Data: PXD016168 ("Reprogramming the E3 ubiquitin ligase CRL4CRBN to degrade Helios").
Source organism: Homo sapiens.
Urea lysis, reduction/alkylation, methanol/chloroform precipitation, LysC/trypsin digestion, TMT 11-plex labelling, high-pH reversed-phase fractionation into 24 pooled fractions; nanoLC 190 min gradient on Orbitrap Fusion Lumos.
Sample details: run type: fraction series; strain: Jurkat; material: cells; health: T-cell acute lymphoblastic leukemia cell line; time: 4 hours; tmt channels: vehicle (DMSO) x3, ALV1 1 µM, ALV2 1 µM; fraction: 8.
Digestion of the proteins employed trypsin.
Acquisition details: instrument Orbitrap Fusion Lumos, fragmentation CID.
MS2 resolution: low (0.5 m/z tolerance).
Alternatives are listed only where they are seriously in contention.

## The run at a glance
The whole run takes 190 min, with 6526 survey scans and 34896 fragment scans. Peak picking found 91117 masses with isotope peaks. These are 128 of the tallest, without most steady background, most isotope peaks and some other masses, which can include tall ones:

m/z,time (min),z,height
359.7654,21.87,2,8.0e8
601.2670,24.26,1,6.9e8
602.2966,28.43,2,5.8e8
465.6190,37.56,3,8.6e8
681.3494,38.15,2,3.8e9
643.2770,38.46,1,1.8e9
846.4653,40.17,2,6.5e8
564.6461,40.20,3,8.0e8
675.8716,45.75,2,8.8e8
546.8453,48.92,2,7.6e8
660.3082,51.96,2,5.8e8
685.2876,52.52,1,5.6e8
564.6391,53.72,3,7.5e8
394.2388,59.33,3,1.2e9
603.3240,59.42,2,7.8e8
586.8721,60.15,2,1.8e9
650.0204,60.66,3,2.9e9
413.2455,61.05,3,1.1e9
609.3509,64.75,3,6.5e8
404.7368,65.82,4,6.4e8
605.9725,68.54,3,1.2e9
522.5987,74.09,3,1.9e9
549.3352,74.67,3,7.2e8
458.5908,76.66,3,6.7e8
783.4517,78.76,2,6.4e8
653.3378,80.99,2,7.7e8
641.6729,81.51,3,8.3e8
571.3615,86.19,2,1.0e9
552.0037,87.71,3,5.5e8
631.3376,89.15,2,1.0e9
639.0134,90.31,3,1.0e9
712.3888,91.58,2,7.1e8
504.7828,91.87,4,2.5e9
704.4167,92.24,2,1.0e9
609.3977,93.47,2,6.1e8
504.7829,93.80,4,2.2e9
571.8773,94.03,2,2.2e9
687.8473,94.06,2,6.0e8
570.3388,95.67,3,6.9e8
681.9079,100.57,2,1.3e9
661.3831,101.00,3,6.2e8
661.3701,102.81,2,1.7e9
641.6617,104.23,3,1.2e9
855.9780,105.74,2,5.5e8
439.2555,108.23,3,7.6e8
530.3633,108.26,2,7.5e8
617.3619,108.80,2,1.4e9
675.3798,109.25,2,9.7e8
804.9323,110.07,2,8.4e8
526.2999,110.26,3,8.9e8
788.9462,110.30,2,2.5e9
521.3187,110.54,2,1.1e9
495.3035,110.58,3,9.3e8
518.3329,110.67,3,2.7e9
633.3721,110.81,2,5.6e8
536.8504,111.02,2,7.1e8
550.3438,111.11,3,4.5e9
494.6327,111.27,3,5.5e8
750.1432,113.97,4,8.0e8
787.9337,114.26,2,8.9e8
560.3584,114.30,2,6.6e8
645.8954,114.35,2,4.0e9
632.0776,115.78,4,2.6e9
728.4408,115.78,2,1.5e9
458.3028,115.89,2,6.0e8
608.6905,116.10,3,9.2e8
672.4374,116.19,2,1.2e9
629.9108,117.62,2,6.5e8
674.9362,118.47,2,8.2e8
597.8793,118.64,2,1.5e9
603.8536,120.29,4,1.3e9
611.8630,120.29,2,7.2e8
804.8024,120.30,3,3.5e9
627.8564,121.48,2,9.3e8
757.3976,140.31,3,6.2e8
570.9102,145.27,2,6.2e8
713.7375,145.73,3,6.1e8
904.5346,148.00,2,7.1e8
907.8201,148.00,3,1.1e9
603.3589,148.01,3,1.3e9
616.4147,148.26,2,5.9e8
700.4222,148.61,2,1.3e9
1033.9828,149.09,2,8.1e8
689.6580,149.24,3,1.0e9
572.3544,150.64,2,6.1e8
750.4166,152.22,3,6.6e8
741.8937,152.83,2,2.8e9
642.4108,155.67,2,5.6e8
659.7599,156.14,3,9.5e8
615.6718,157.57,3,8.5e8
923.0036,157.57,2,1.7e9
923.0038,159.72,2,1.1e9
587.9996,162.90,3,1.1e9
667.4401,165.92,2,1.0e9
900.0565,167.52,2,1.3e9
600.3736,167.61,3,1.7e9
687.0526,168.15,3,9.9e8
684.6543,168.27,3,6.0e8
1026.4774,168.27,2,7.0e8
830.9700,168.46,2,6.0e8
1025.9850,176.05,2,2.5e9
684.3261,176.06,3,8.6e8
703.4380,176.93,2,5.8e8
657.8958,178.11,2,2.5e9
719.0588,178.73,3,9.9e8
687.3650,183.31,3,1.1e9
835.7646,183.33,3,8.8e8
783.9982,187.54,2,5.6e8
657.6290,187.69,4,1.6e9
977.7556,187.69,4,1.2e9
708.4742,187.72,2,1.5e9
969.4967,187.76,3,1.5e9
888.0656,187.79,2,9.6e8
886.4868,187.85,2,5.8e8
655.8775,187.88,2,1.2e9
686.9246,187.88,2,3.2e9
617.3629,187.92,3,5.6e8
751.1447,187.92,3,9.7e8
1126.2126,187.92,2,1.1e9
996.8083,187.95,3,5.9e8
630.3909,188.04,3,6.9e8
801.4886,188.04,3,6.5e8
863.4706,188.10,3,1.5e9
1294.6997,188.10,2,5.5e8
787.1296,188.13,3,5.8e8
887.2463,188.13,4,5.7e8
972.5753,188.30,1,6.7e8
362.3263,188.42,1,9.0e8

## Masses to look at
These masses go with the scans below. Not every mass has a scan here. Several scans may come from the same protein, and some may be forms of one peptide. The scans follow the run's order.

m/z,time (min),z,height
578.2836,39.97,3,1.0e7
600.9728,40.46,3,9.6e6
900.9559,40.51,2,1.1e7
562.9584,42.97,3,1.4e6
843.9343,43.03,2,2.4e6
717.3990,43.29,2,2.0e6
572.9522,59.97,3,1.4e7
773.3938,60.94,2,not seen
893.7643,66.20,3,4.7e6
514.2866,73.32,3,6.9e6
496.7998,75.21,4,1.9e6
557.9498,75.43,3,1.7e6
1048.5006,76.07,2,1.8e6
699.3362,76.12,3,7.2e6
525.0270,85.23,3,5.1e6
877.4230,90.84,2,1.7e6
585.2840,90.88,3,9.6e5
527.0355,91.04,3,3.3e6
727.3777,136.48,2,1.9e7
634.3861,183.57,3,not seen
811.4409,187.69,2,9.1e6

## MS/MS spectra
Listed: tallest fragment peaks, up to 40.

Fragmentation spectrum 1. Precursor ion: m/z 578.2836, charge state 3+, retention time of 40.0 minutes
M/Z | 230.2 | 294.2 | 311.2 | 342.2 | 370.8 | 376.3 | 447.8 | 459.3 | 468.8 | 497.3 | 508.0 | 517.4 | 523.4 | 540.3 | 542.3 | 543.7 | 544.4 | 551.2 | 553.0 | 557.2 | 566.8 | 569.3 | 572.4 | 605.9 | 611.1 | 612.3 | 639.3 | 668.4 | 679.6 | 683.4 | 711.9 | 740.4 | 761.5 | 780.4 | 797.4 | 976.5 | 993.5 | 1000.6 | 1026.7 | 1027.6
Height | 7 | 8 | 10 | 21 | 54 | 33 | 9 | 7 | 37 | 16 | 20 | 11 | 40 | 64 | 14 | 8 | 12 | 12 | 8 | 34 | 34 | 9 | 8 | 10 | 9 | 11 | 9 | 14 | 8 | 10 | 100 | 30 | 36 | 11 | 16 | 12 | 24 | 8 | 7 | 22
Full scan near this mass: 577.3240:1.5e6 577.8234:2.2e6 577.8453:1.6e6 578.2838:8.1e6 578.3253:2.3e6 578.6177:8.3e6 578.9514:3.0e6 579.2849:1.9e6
Fragment matches:
ion	m/z
b3-NH3	294.2
b3	311.2
y3 2+	342.2
y4 2+	370.8
y1	376.3
b8 2+	447.8
y6 2+	468.8
b9 2+	497.3
y11 3+	508.0
y2	523.4
y12 3+	540.3
y7 2+	542.3
precursor-H2O 3+	572.4
b11 2+	605.9
y8 2+	611.1
y9 2+	668.4
b12 2+	679.6
y3	683.4
y10 2+	711.9
y4	740.4
y11 2+	761.5
b7-NH3	780.4
b7	797.4
b9-NH3	976.5
b9	993.5
Call: NPVSDHFPVGC[Carbamidomethyl]M[Oxidation]K[TMT6plex]
Confidence: very high

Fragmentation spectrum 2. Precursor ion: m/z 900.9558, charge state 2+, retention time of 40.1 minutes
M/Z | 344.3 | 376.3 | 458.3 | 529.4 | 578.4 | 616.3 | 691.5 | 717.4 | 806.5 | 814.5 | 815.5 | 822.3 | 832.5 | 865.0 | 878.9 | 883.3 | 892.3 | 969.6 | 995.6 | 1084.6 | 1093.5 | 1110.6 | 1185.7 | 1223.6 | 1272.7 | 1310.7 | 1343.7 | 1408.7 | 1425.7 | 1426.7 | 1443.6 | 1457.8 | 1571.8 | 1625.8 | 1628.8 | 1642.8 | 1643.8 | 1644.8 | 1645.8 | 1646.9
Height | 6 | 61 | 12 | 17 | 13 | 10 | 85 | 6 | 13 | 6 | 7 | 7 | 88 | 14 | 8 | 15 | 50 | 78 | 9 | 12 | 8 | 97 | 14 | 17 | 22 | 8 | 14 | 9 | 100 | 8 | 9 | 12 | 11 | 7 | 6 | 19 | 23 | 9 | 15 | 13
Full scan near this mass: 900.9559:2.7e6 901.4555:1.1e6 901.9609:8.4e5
Fragment matches:
ion	m/z
b1	344.3
y1	376.3
b2	458.3
b3	529.4
y3	578.4
b4	616.3
y4	691.5
b5	717.4
y5	806.5
b6-H2O	814.5
b6-NH3	815.5
b6	832.5
precursor-H2O 2+	892.3
y6	969.6
b7	995.6
y7	1084.6
b8-NH3	1093.5
b8	1110.6
y8	1185.7
b9	1223.6
y9	1272.7
b10	1310.7
y10	1343.7
b11-NH3	1408.7
b11	1425.7
b11 13C	1426.7
y11	1457.8
Call: [TMT6plex]-NNASTDYDLSDK[TMT6plex]
Confidence: very high

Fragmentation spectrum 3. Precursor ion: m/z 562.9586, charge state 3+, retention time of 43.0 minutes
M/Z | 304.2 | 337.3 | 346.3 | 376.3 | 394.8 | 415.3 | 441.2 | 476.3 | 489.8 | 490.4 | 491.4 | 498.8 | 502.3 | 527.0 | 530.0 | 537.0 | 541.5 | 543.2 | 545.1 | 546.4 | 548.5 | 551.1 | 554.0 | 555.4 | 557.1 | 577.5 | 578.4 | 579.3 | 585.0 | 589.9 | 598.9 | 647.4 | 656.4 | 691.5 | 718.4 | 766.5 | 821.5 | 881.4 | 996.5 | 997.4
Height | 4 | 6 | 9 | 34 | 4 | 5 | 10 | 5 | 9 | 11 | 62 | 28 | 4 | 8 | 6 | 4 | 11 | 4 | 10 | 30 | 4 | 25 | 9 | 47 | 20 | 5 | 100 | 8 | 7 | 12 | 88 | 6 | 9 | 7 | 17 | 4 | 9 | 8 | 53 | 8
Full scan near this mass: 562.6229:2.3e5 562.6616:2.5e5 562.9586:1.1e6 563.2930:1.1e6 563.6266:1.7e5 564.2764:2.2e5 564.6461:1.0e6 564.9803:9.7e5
Against scan 2, this peptide measures about 114.04 Da lighter. The peaks in common include scan 2's y1, y3 and y4. Moved by the same mass: scan 2's b3 to 415.3 (b2 here), b4 to 502.3 (b3 here), b6 to 718.4 (b5 here), b7 to 881.4 (b6 here), b8 to 996.5 (b7 here).
Fragment matches:
ion	m/z
y4 2+	346.3
y1	376.3
y5-H2O 2+	394.8
b2	415.3
b6 2+	441.2
y6-H2O 2+	476.3
b7-H2O 2+	489.8
y2	491.4
b7 2+	498.8
b3	502.3
b8-H2O 2+	546.4
b8 2+	555.4
precursor-H2O 3+	557.1
y3	578.4
y3 13C	579.3
b9-H2O 2+	589.9
b9 2+	598.9
b10-H2O 2+	647.4
b10 2+	656.4
y4	691.5
b5	718.4
b6	881.4
b7	996.5
b7 13C	997.4
Call: [TMT6plex]-NASTDYDLSDK[TMT6plex]
Confidence: very high

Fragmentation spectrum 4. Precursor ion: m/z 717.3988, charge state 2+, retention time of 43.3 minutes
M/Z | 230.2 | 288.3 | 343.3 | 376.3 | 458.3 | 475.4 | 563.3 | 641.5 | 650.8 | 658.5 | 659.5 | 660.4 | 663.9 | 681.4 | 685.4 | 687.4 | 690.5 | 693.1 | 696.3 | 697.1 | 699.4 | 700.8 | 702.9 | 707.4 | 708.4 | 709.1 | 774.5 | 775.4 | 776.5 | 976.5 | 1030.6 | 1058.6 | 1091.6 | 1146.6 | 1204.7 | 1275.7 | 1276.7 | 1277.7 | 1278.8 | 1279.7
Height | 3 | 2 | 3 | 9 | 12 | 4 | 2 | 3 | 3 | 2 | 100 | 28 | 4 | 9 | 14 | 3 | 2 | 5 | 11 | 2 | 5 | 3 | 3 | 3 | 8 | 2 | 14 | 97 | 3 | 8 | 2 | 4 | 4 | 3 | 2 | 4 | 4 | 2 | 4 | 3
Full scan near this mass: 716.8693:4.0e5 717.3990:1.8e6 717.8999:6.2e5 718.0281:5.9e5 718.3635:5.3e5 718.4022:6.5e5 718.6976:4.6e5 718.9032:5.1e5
Fragment matches:
ion	m/z
b1	343.3
y1	376.3
b2	458.3
y2	475.4
y4-H2O	641.5
y4	659.5
precursor-H2O 2+	708.4
y5	774.5
b5	775.4
b5 13C	776.5
y7	976.5
a8	1030.6
b8	1058.6
y8	1091.6
Call: [TMT6plex]-LDSDDPSVK[TMT6plex]
Confidence: very high

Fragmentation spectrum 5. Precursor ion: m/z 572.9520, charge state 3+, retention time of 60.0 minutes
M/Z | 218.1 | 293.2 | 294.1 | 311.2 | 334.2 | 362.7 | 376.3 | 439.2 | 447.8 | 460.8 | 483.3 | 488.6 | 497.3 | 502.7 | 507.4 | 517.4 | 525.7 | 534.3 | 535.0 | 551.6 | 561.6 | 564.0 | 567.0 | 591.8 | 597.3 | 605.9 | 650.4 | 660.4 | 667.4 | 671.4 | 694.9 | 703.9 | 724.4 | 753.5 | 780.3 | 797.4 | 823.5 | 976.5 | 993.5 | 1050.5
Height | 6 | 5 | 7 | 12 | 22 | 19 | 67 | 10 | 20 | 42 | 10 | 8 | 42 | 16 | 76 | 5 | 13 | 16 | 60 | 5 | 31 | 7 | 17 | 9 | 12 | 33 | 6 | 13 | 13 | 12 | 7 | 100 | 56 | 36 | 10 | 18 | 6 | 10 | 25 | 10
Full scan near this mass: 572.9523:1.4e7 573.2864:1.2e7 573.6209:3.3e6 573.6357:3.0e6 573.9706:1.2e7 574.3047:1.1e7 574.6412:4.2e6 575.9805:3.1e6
Relative to scan 1, the neutral mass is about 15.99 Da lighter. Shared peaks include scan 1's b3, b7, b8 2+, b9, b9 2+, b11 2+ and y1. Shifted by that mass, divided by the ion's charge: scan 1's b12 2+ to 671.4, y2 to 507.4, y3 to 667.4, y3 2+ to 334.2, y4 to 724.4.
Fragment matches:
ion	m/z
b3-H2O	293.2
b3-NH3	294.1
b3	311.2
y3 2+	334.2
y4 2+	362.7
y1	376.3
b8 2+	447.8
y6 2+	460.8
b9 2+	497.3
y11 3+	502.7
y2	507.4
y7 2+	534.3
precursor-H2O 3+	567.0
b11 2+	605.9
y9 2+	660.4
y3	667.4
b12 2+	671.4
y10-H2O 2+	694.9
y10 2+	703.9
y4	724.4
y11 2+	753.5
b7-NH3	780.3
b7	797.4
y5	823.5
b9-NH3	976.5
b9	993.5
b10	1050.5
Call: NPVSDHFPVGC[Carbamidomethyl]MK[TMT6plex]
Confidence: very high

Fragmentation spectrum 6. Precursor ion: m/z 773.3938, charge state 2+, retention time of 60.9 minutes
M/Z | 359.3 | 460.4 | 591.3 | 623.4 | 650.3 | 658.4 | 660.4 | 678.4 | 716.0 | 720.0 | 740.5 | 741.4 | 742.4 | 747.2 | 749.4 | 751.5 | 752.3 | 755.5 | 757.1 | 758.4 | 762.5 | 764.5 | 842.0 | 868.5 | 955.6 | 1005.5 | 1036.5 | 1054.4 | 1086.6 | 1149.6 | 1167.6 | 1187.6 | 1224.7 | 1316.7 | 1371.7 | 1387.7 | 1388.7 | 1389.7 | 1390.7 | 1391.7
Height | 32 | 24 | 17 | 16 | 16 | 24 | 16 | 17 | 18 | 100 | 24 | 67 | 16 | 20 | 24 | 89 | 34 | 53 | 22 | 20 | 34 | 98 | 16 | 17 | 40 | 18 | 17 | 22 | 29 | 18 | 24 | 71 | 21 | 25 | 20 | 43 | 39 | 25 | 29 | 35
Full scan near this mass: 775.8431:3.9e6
Fragment matches:
ion	m/z
b1	359.3
b2	460.4
b3	591.3
a4	650.3
b4-H2O	660.4
b4	678.4
precursor-H2O 2+	764.5
y8	868.5
y9	955.6
b8-H2O	1036.5
b8	1054.4
y10	1086.6
b9-H2O	1149.6
b9	1167.6
y11	1187.6
b10	1224.7
b11	1371.7
Call: [TMT6plex]-ETMSSTSTLGFR
Confidence: very high

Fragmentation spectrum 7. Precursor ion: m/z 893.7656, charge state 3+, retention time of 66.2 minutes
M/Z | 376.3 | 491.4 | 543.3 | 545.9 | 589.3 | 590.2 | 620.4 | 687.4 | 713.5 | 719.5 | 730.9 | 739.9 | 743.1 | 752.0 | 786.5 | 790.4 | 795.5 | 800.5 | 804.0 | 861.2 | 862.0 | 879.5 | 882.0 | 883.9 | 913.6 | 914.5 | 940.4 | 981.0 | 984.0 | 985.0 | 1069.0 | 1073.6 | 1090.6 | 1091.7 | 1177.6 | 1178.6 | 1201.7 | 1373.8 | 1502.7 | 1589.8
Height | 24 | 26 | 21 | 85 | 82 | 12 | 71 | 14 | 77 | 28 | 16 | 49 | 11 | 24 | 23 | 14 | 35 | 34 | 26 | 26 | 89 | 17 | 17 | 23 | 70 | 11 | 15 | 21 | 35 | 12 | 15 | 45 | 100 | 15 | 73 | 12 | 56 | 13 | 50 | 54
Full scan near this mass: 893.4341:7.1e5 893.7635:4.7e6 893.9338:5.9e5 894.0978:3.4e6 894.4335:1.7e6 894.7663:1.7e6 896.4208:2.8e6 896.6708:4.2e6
Fragment matches:
ion	m/z
y1	376.3
y2	491.4
b3	543.3
y7 2+	545.9
y8 2+	589.3
y3	620.4
b11 2+	687.4
b5	713.5
y4	719.5
y11-H2O 2+	730.9
y11 2+	739.9
b12-H2O 2+	743.1
b12 2+	752.0
b13-H2O 2+	786.5
b13 2+	795.5
b6	800.5
y12 2+	804.0
y5	879.5
y13 2+	883.9
b7	913.6
b7 13C	914.5
y14 2+	940.4
b16 2+	981.0
y15 2+	984.0
y17 2+	1069.0
b8	1073.6
y7	1090.6
y7 13C	1091.7
y8	1177.6
y8 13C	1178.6
b9	1201.7
b11	1373.8
b12	1502.7
b13	1589.8
Call: [TMT6plex]-QGQGLSLC[Carbamidomethyl]QN[Deamidated]GESPNC[Carbamidomethyl]VEDK[TMT6plex]
Confidence: high

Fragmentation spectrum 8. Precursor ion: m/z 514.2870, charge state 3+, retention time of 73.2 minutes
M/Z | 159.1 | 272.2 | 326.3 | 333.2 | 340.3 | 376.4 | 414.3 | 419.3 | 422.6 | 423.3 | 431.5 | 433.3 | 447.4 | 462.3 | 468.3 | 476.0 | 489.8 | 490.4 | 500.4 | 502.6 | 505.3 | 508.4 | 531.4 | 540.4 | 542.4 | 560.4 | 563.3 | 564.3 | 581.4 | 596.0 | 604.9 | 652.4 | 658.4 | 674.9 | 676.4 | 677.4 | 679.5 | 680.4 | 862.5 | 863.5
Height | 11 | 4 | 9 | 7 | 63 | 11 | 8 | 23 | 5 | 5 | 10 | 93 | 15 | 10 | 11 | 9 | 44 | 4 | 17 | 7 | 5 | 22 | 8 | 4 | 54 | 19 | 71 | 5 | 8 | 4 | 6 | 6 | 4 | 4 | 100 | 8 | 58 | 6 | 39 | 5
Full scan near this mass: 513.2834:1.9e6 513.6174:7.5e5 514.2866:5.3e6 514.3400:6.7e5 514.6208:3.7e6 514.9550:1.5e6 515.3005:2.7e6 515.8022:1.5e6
Fragment matches:
ion	m/z
imm(W)	159.1
y3	333.2
b4 2+	340.3
b2	414.3
y7 2+	431.5
b5 2+	433.3
y4	462.3
b6 2+	489.8
y8 2+	500.4
precursor-H2O 3+	508.4
b7-H2O 2+	531.4
b7 2+	540.4
b3	542.4
y5	563.3
b8-H2O 2+	596.0
b8 2+	604.9
y6-H2O	658.4
b10-H2O 2+	674.9
y6	676.4
y6 13C	677.4
b4	679.5
b4 13C	680.4
y7	862.5
y7 13C	863.5
Call: [TMT6plex]-AIQHWLTESAR
Confidence: very high

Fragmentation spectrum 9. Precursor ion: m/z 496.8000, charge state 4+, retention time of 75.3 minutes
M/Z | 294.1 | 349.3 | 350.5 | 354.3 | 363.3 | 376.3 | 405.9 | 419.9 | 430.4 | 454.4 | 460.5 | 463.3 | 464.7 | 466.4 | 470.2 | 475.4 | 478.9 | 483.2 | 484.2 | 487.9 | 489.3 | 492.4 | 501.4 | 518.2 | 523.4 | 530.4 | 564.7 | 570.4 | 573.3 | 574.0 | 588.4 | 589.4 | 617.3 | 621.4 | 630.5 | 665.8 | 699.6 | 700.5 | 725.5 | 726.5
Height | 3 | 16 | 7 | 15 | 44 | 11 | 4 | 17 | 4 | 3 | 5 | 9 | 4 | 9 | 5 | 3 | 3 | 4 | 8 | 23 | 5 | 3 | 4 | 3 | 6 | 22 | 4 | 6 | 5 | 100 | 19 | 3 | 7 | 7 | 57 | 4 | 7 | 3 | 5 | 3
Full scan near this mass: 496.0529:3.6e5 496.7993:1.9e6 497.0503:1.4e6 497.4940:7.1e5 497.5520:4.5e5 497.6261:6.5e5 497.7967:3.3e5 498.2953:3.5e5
Fragment matches:
ion	m/z
y7 3+ or b5-H2O 2+	354.3
b5 2+	363.3
b6 2+	419.9
b2	430.4
b7 2+	463.3
y10 3+	466.4
b3	501.4
y7 2+	530.4
b4-H2O	570.4
y8 2+	574.0
b4	588.4
b4 13C	589.4
y9 2+	630.5
b5	725.5
Call: [TMT6plex]-SLASHLSGYIPPK[TMT6plex]R
Confidence: very high

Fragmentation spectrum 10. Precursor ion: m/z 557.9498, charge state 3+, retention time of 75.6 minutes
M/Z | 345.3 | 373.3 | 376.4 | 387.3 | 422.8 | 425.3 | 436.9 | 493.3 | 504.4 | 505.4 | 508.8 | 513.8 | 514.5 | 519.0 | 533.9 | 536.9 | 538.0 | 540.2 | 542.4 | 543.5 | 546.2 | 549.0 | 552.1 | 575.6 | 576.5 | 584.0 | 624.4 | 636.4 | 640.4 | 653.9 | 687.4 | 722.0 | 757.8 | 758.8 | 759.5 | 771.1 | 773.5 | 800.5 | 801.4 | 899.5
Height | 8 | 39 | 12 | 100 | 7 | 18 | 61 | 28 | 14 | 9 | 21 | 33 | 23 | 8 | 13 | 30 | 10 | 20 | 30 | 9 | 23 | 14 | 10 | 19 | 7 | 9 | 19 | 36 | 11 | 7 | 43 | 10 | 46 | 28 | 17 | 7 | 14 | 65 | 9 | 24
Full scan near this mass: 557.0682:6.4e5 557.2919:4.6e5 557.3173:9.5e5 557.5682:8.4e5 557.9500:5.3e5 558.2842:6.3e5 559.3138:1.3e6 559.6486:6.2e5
Fragment matches:
ion	m/z
b1	345.3
b4 2+	387.3
y3	425.3
b5 2+	436.9
b6 2+	493.3
y8 2+	519.0
y4	540.2
precursor-H2O 3+	552.1
b8 2+	624.4
b3	636.4
y5	687.4
b4	773.5
y6	800.5
y6 13C	801.4
y7	899.5
Call: [TMT6plex]-DQYHVLFDSYR
Confidence: very high

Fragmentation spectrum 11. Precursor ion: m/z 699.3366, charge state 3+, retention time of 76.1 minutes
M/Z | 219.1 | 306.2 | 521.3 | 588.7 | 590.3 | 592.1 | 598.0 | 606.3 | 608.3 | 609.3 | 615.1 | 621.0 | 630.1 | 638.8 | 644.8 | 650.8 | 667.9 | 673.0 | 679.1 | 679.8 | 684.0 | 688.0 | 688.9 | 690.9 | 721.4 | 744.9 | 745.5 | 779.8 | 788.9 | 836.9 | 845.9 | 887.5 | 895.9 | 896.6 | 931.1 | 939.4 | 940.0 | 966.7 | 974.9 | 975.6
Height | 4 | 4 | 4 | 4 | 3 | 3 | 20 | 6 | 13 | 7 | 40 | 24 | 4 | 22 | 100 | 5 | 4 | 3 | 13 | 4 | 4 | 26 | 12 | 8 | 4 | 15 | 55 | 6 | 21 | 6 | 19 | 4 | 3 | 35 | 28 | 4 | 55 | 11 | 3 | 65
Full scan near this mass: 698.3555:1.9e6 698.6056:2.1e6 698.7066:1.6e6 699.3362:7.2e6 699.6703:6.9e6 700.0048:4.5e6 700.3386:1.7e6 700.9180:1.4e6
Fragment matches:
ion	m/z
y2	219.1
y3	306.2
y6-H2O	590.3
y6	608.3
y7	721.4
b11 2+	744.9
b12 2+	788.9
b13 2+	845.9
b14 2+	895.9
b15 2+	939.4
b16 2+	974.9
Call: [TMT6plex]-QNSAYNMHSILSNTSAE
Confidence: high

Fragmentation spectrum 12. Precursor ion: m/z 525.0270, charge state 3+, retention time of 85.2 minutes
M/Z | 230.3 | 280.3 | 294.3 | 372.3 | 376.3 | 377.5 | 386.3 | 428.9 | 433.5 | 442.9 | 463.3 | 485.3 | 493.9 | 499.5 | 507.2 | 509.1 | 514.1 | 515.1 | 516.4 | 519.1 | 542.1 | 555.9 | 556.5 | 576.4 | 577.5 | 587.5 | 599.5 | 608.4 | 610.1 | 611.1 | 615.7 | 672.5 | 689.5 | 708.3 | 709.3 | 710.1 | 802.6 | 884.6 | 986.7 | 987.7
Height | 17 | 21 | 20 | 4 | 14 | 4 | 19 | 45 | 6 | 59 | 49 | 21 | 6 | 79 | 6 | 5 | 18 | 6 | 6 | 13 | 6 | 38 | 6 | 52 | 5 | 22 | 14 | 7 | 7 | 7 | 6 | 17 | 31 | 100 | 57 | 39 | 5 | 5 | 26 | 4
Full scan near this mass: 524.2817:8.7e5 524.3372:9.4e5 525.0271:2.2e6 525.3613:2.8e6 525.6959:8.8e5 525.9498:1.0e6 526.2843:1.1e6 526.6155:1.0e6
Fragment matches:
ion	m/z
b1 2+	294.3
y1	376.3
y1 13C	377.5
b3 2+	386.3
b4 2+	442.9
y2	463.3
y7 2+	493.9
b5 2+	499.5
precursor-H2O 3+	519.1
b6 2+	555.9
y3	576.4
y3 13C	577.5
b1	587.5
b7 2+	599.5
y4-NH3	672.5
y4	689.5
y5	802.6
b4	884.6
y7	986.7
y7 13C	987.7
Call: [TMT6plex]-K[TMT6plex]PSIILSK[TMT6plex]
Confidence: very high

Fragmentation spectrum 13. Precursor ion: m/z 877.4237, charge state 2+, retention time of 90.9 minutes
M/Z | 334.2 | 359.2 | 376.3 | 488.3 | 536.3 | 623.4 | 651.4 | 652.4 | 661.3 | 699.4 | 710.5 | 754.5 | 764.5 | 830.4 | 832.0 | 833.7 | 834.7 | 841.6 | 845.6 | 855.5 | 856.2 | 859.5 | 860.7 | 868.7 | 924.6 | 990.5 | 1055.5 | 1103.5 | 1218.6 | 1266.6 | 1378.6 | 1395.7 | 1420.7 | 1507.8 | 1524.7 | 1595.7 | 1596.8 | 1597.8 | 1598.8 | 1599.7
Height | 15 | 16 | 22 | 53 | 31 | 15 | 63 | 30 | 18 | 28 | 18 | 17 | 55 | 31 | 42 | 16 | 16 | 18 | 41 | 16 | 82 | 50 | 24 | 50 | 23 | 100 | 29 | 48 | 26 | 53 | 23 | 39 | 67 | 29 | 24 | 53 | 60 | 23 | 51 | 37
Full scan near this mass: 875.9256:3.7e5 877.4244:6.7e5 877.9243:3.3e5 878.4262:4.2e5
Fragment matches:
ion	m/z
b1	359.2
y1	376.3
b2	488.3
y2	536.3
a3	623.4
b3	651.4
b3 13C	652.4
y3	699.4
b4	764.5
y4	830.4
precursor-H2O 2+	868.7
b5	924.6
y5	990.5
b6	1055.5
y6	1103.5
b7	1218.6
y7	1266.6
b8	1378.6
y8	1395.7
Call: [TMT6plex]-EEYIC[Carbamidomethyl]MYC[Carbamidomethyl]K[TMT6plex]
Confidence: very high

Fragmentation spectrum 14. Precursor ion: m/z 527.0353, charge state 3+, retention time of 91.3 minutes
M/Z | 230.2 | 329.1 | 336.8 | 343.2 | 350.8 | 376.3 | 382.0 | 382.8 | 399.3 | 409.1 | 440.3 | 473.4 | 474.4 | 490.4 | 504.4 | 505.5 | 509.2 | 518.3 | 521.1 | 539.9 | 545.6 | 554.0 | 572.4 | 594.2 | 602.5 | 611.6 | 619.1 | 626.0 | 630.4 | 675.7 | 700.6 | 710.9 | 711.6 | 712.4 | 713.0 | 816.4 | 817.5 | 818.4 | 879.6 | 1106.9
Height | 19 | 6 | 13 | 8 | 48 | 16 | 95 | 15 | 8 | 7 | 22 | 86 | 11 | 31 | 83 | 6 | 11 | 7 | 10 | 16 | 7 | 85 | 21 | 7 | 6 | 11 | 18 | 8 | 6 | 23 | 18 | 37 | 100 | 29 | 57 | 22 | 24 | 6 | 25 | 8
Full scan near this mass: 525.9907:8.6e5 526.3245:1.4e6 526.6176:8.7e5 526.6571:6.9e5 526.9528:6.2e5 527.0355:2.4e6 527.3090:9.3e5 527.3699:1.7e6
Fragment matches:
ion	m/z
b2 2+	350.8
y1	376.3
b3 2+	399.3
y6 2+	440.3
y2	473.4
y2 13C	474.4
b5 2+	504.4
precursor-H2O 3+	521.1
b6 2+	554.0
y3	572.4
b7 2+	602.5
y7 2+	619.1
b2	700.6
y6	879.6
b6	1106.9
Call: [TMT6plex]-LK[TMT6plex]PPIVPK[TMT6plex]
Confidence: very high

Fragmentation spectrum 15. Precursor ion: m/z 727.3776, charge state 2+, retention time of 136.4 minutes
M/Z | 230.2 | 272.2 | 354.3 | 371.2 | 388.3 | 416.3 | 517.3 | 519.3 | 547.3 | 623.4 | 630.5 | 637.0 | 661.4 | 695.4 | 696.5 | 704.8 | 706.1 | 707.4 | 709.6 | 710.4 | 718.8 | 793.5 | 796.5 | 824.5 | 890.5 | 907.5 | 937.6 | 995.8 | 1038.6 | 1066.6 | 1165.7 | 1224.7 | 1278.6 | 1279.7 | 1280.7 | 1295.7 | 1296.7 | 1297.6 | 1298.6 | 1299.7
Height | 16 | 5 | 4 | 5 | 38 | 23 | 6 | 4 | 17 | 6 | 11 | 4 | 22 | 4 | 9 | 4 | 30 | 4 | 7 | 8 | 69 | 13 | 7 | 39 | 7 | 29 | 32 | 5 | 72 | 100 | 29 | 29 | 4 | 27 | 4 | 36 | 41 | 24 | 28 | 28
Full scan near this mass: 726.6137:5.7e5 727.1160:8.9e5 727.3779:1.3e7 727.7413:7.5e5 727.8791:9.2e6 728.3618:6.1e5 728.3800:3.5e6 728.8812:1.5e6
Fragment matches:
ion	m/z
y2-NH3	272.2
y3-NH3	371.2
y3	388.3
b1	416.3
y4	517.3
a2	519.3
b2	547.3
y5	630.5
b3	661.4
precursor-H2O 2+	718.8
y6	793.5
a4	796.5
b4	824.5
y7-NH3	890.5
y7	907.5
b5	937.6
y8	1038.6
b6	1066.6
b7	1165.7
b8	1279.7
b8 13C	1280.7
Call: [TMT6plex]-WMNYLEVNR
Confidence: very high

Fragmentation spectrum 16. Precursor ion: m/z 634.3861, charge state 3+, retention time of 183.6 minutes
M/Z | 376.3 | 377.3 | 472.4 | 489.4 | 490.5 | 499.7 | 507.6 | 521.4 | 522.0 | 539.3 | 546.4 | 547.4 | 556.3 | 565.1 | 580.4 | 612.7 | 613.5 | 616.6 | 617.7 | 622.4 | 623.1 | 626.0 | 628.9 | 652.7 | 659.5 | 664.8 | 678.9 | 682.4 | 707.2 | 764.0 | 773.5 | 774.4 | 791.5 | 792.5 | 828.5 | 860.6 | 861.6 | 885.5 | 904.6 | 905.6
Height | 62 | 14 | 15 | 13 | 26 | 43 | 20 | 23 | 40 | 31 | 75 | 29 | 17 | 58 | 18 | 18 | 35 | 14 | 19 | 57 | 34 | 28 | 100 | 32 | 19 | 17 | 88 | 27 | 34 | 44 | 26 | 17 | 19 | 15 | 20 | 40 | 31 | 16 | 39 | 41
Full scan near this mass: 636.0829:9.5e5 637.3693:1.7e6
Fragment matches:
ion	m/z
y1	376.3
y1 13C	377.3
y2-NH3	472.4
y2	489.4
y7 2+	499.7
b7 2+	521.4
y12 3+	539.3
y3	546.4
y3 13C	547.4
b8 2+	565.1
y4	659.5
b10 2+	678.9
b11 2+	707.2
y5	773.5
b5	791.5
y6	860.6
b6	904.6
Call: [TMT6plex]-GFPLFLHSNLGLK[TMT6plex]
Confidence: very high

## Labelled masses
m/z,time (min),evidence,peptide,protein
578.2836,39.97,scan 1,NPVSDHFPVGC[Carbamidomethyl]M[Oxidation]K[TMT6plex],EMG1
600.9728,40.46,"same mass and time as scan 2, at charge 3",[TMT6plex]-NNASTDYDLSDK[TMT6plex],RPL3
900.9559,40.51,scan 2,[TMT6plex]-NNASTDYDLSDK[TMT6plex],RPL3
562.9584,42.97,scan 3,[TMT6plex]-NASTDYDLSDK[TMT6plex],RPL3
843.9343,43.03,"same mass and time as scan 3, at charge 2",[TMT6plex]-NASTDYDLSDK[TMT6plex],RPL3
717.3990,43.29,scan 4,[TMT6plex]-LDSDDPSVK[TMT6plex],KMT2C
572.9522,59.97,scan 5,NPVSDHFPVGC[Carbamidomethyl]MK[TMT6plex],EMG1
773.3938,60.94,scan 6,[TMT6plex]-ETMSSTSTLGFR,ITPKC
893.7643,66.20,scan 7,[TMT6plex]-QGQGLSLC[Carbamidomethyl]QN[Deamidated]GESPNC[Carbamidomethyl]VEDK[TMT6plex],GTF3A
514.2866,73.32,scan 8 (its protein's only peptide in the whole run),[TMT6plex]-AIQHWLTESAR,POLRMT (rests on one peptide)
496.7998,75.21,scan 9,[TMT6plex]-SLASHLSGYIPPK[TMT6plex]R,GTF3A
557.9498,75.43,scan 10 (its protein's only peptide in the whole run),[TMT6plex]-DQYHVLFDSYR,GNPTAB (rests on one peptide)
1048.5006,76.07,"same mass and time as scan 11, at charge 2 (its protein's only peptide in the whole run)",[TMT6plex]-QNSAYNMHSILSNTSAE,PPP2R5A (rests on one peptide)
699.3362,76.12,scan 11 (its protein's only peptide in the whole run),[TMT6plex]-QNSAYNMHSILSNTSAE,PPP2R5A (rests on one peptide)
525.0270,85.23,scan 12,[TMT6plex]-K[TMT6plex]PSIILSK[TMT6plex],DCP1A
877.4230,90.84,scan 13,[TMT6plex]-EEYIC[Carbamidomethyl]MYC[Carbamidomethyl]K[TMT6plex],KMT2C
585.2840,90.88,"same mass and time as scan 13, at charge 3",[TMT6plex]-EEYIC[Carbamidomethyl]MYC[Carbamidomethyl]K[TMT6plex],KMT2C
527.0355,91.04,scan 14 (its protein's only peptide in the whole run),[TMT6plex]-LK[TMT6plex]PPIVPK[TMT6plex],PRKX (rests on one peptide)
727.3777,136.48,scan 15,[TMT6plex]-WMNYLEVNR,ACSL4
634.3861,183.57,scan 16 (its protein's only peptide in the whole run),[TMT6plex]-GFPLFLHSNLGLK[TMT6plex],NDST1 (rests on one peptide)
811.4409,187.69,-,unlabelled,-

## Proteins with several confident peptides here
- Scans 2 and 3: 2 peptides of Large ribosomal subunit protein uL3 (RPL3, P39023). These scans cover residues 301-312 of its 403 residues.
- Scans 4 and 13: 2 peptides of Histone-lysine N-methyltransferase 2C (KMT2C, Q8NEZ4). These scans cover residues 510-518 and 2689-2697 of its 4911 residues.
- Scans 7 and 9: 2 peptides of Transcription factor IIIA (GTF3A, Q92664). These scans cover residues 320-333 and 335-354 of its 365 residues.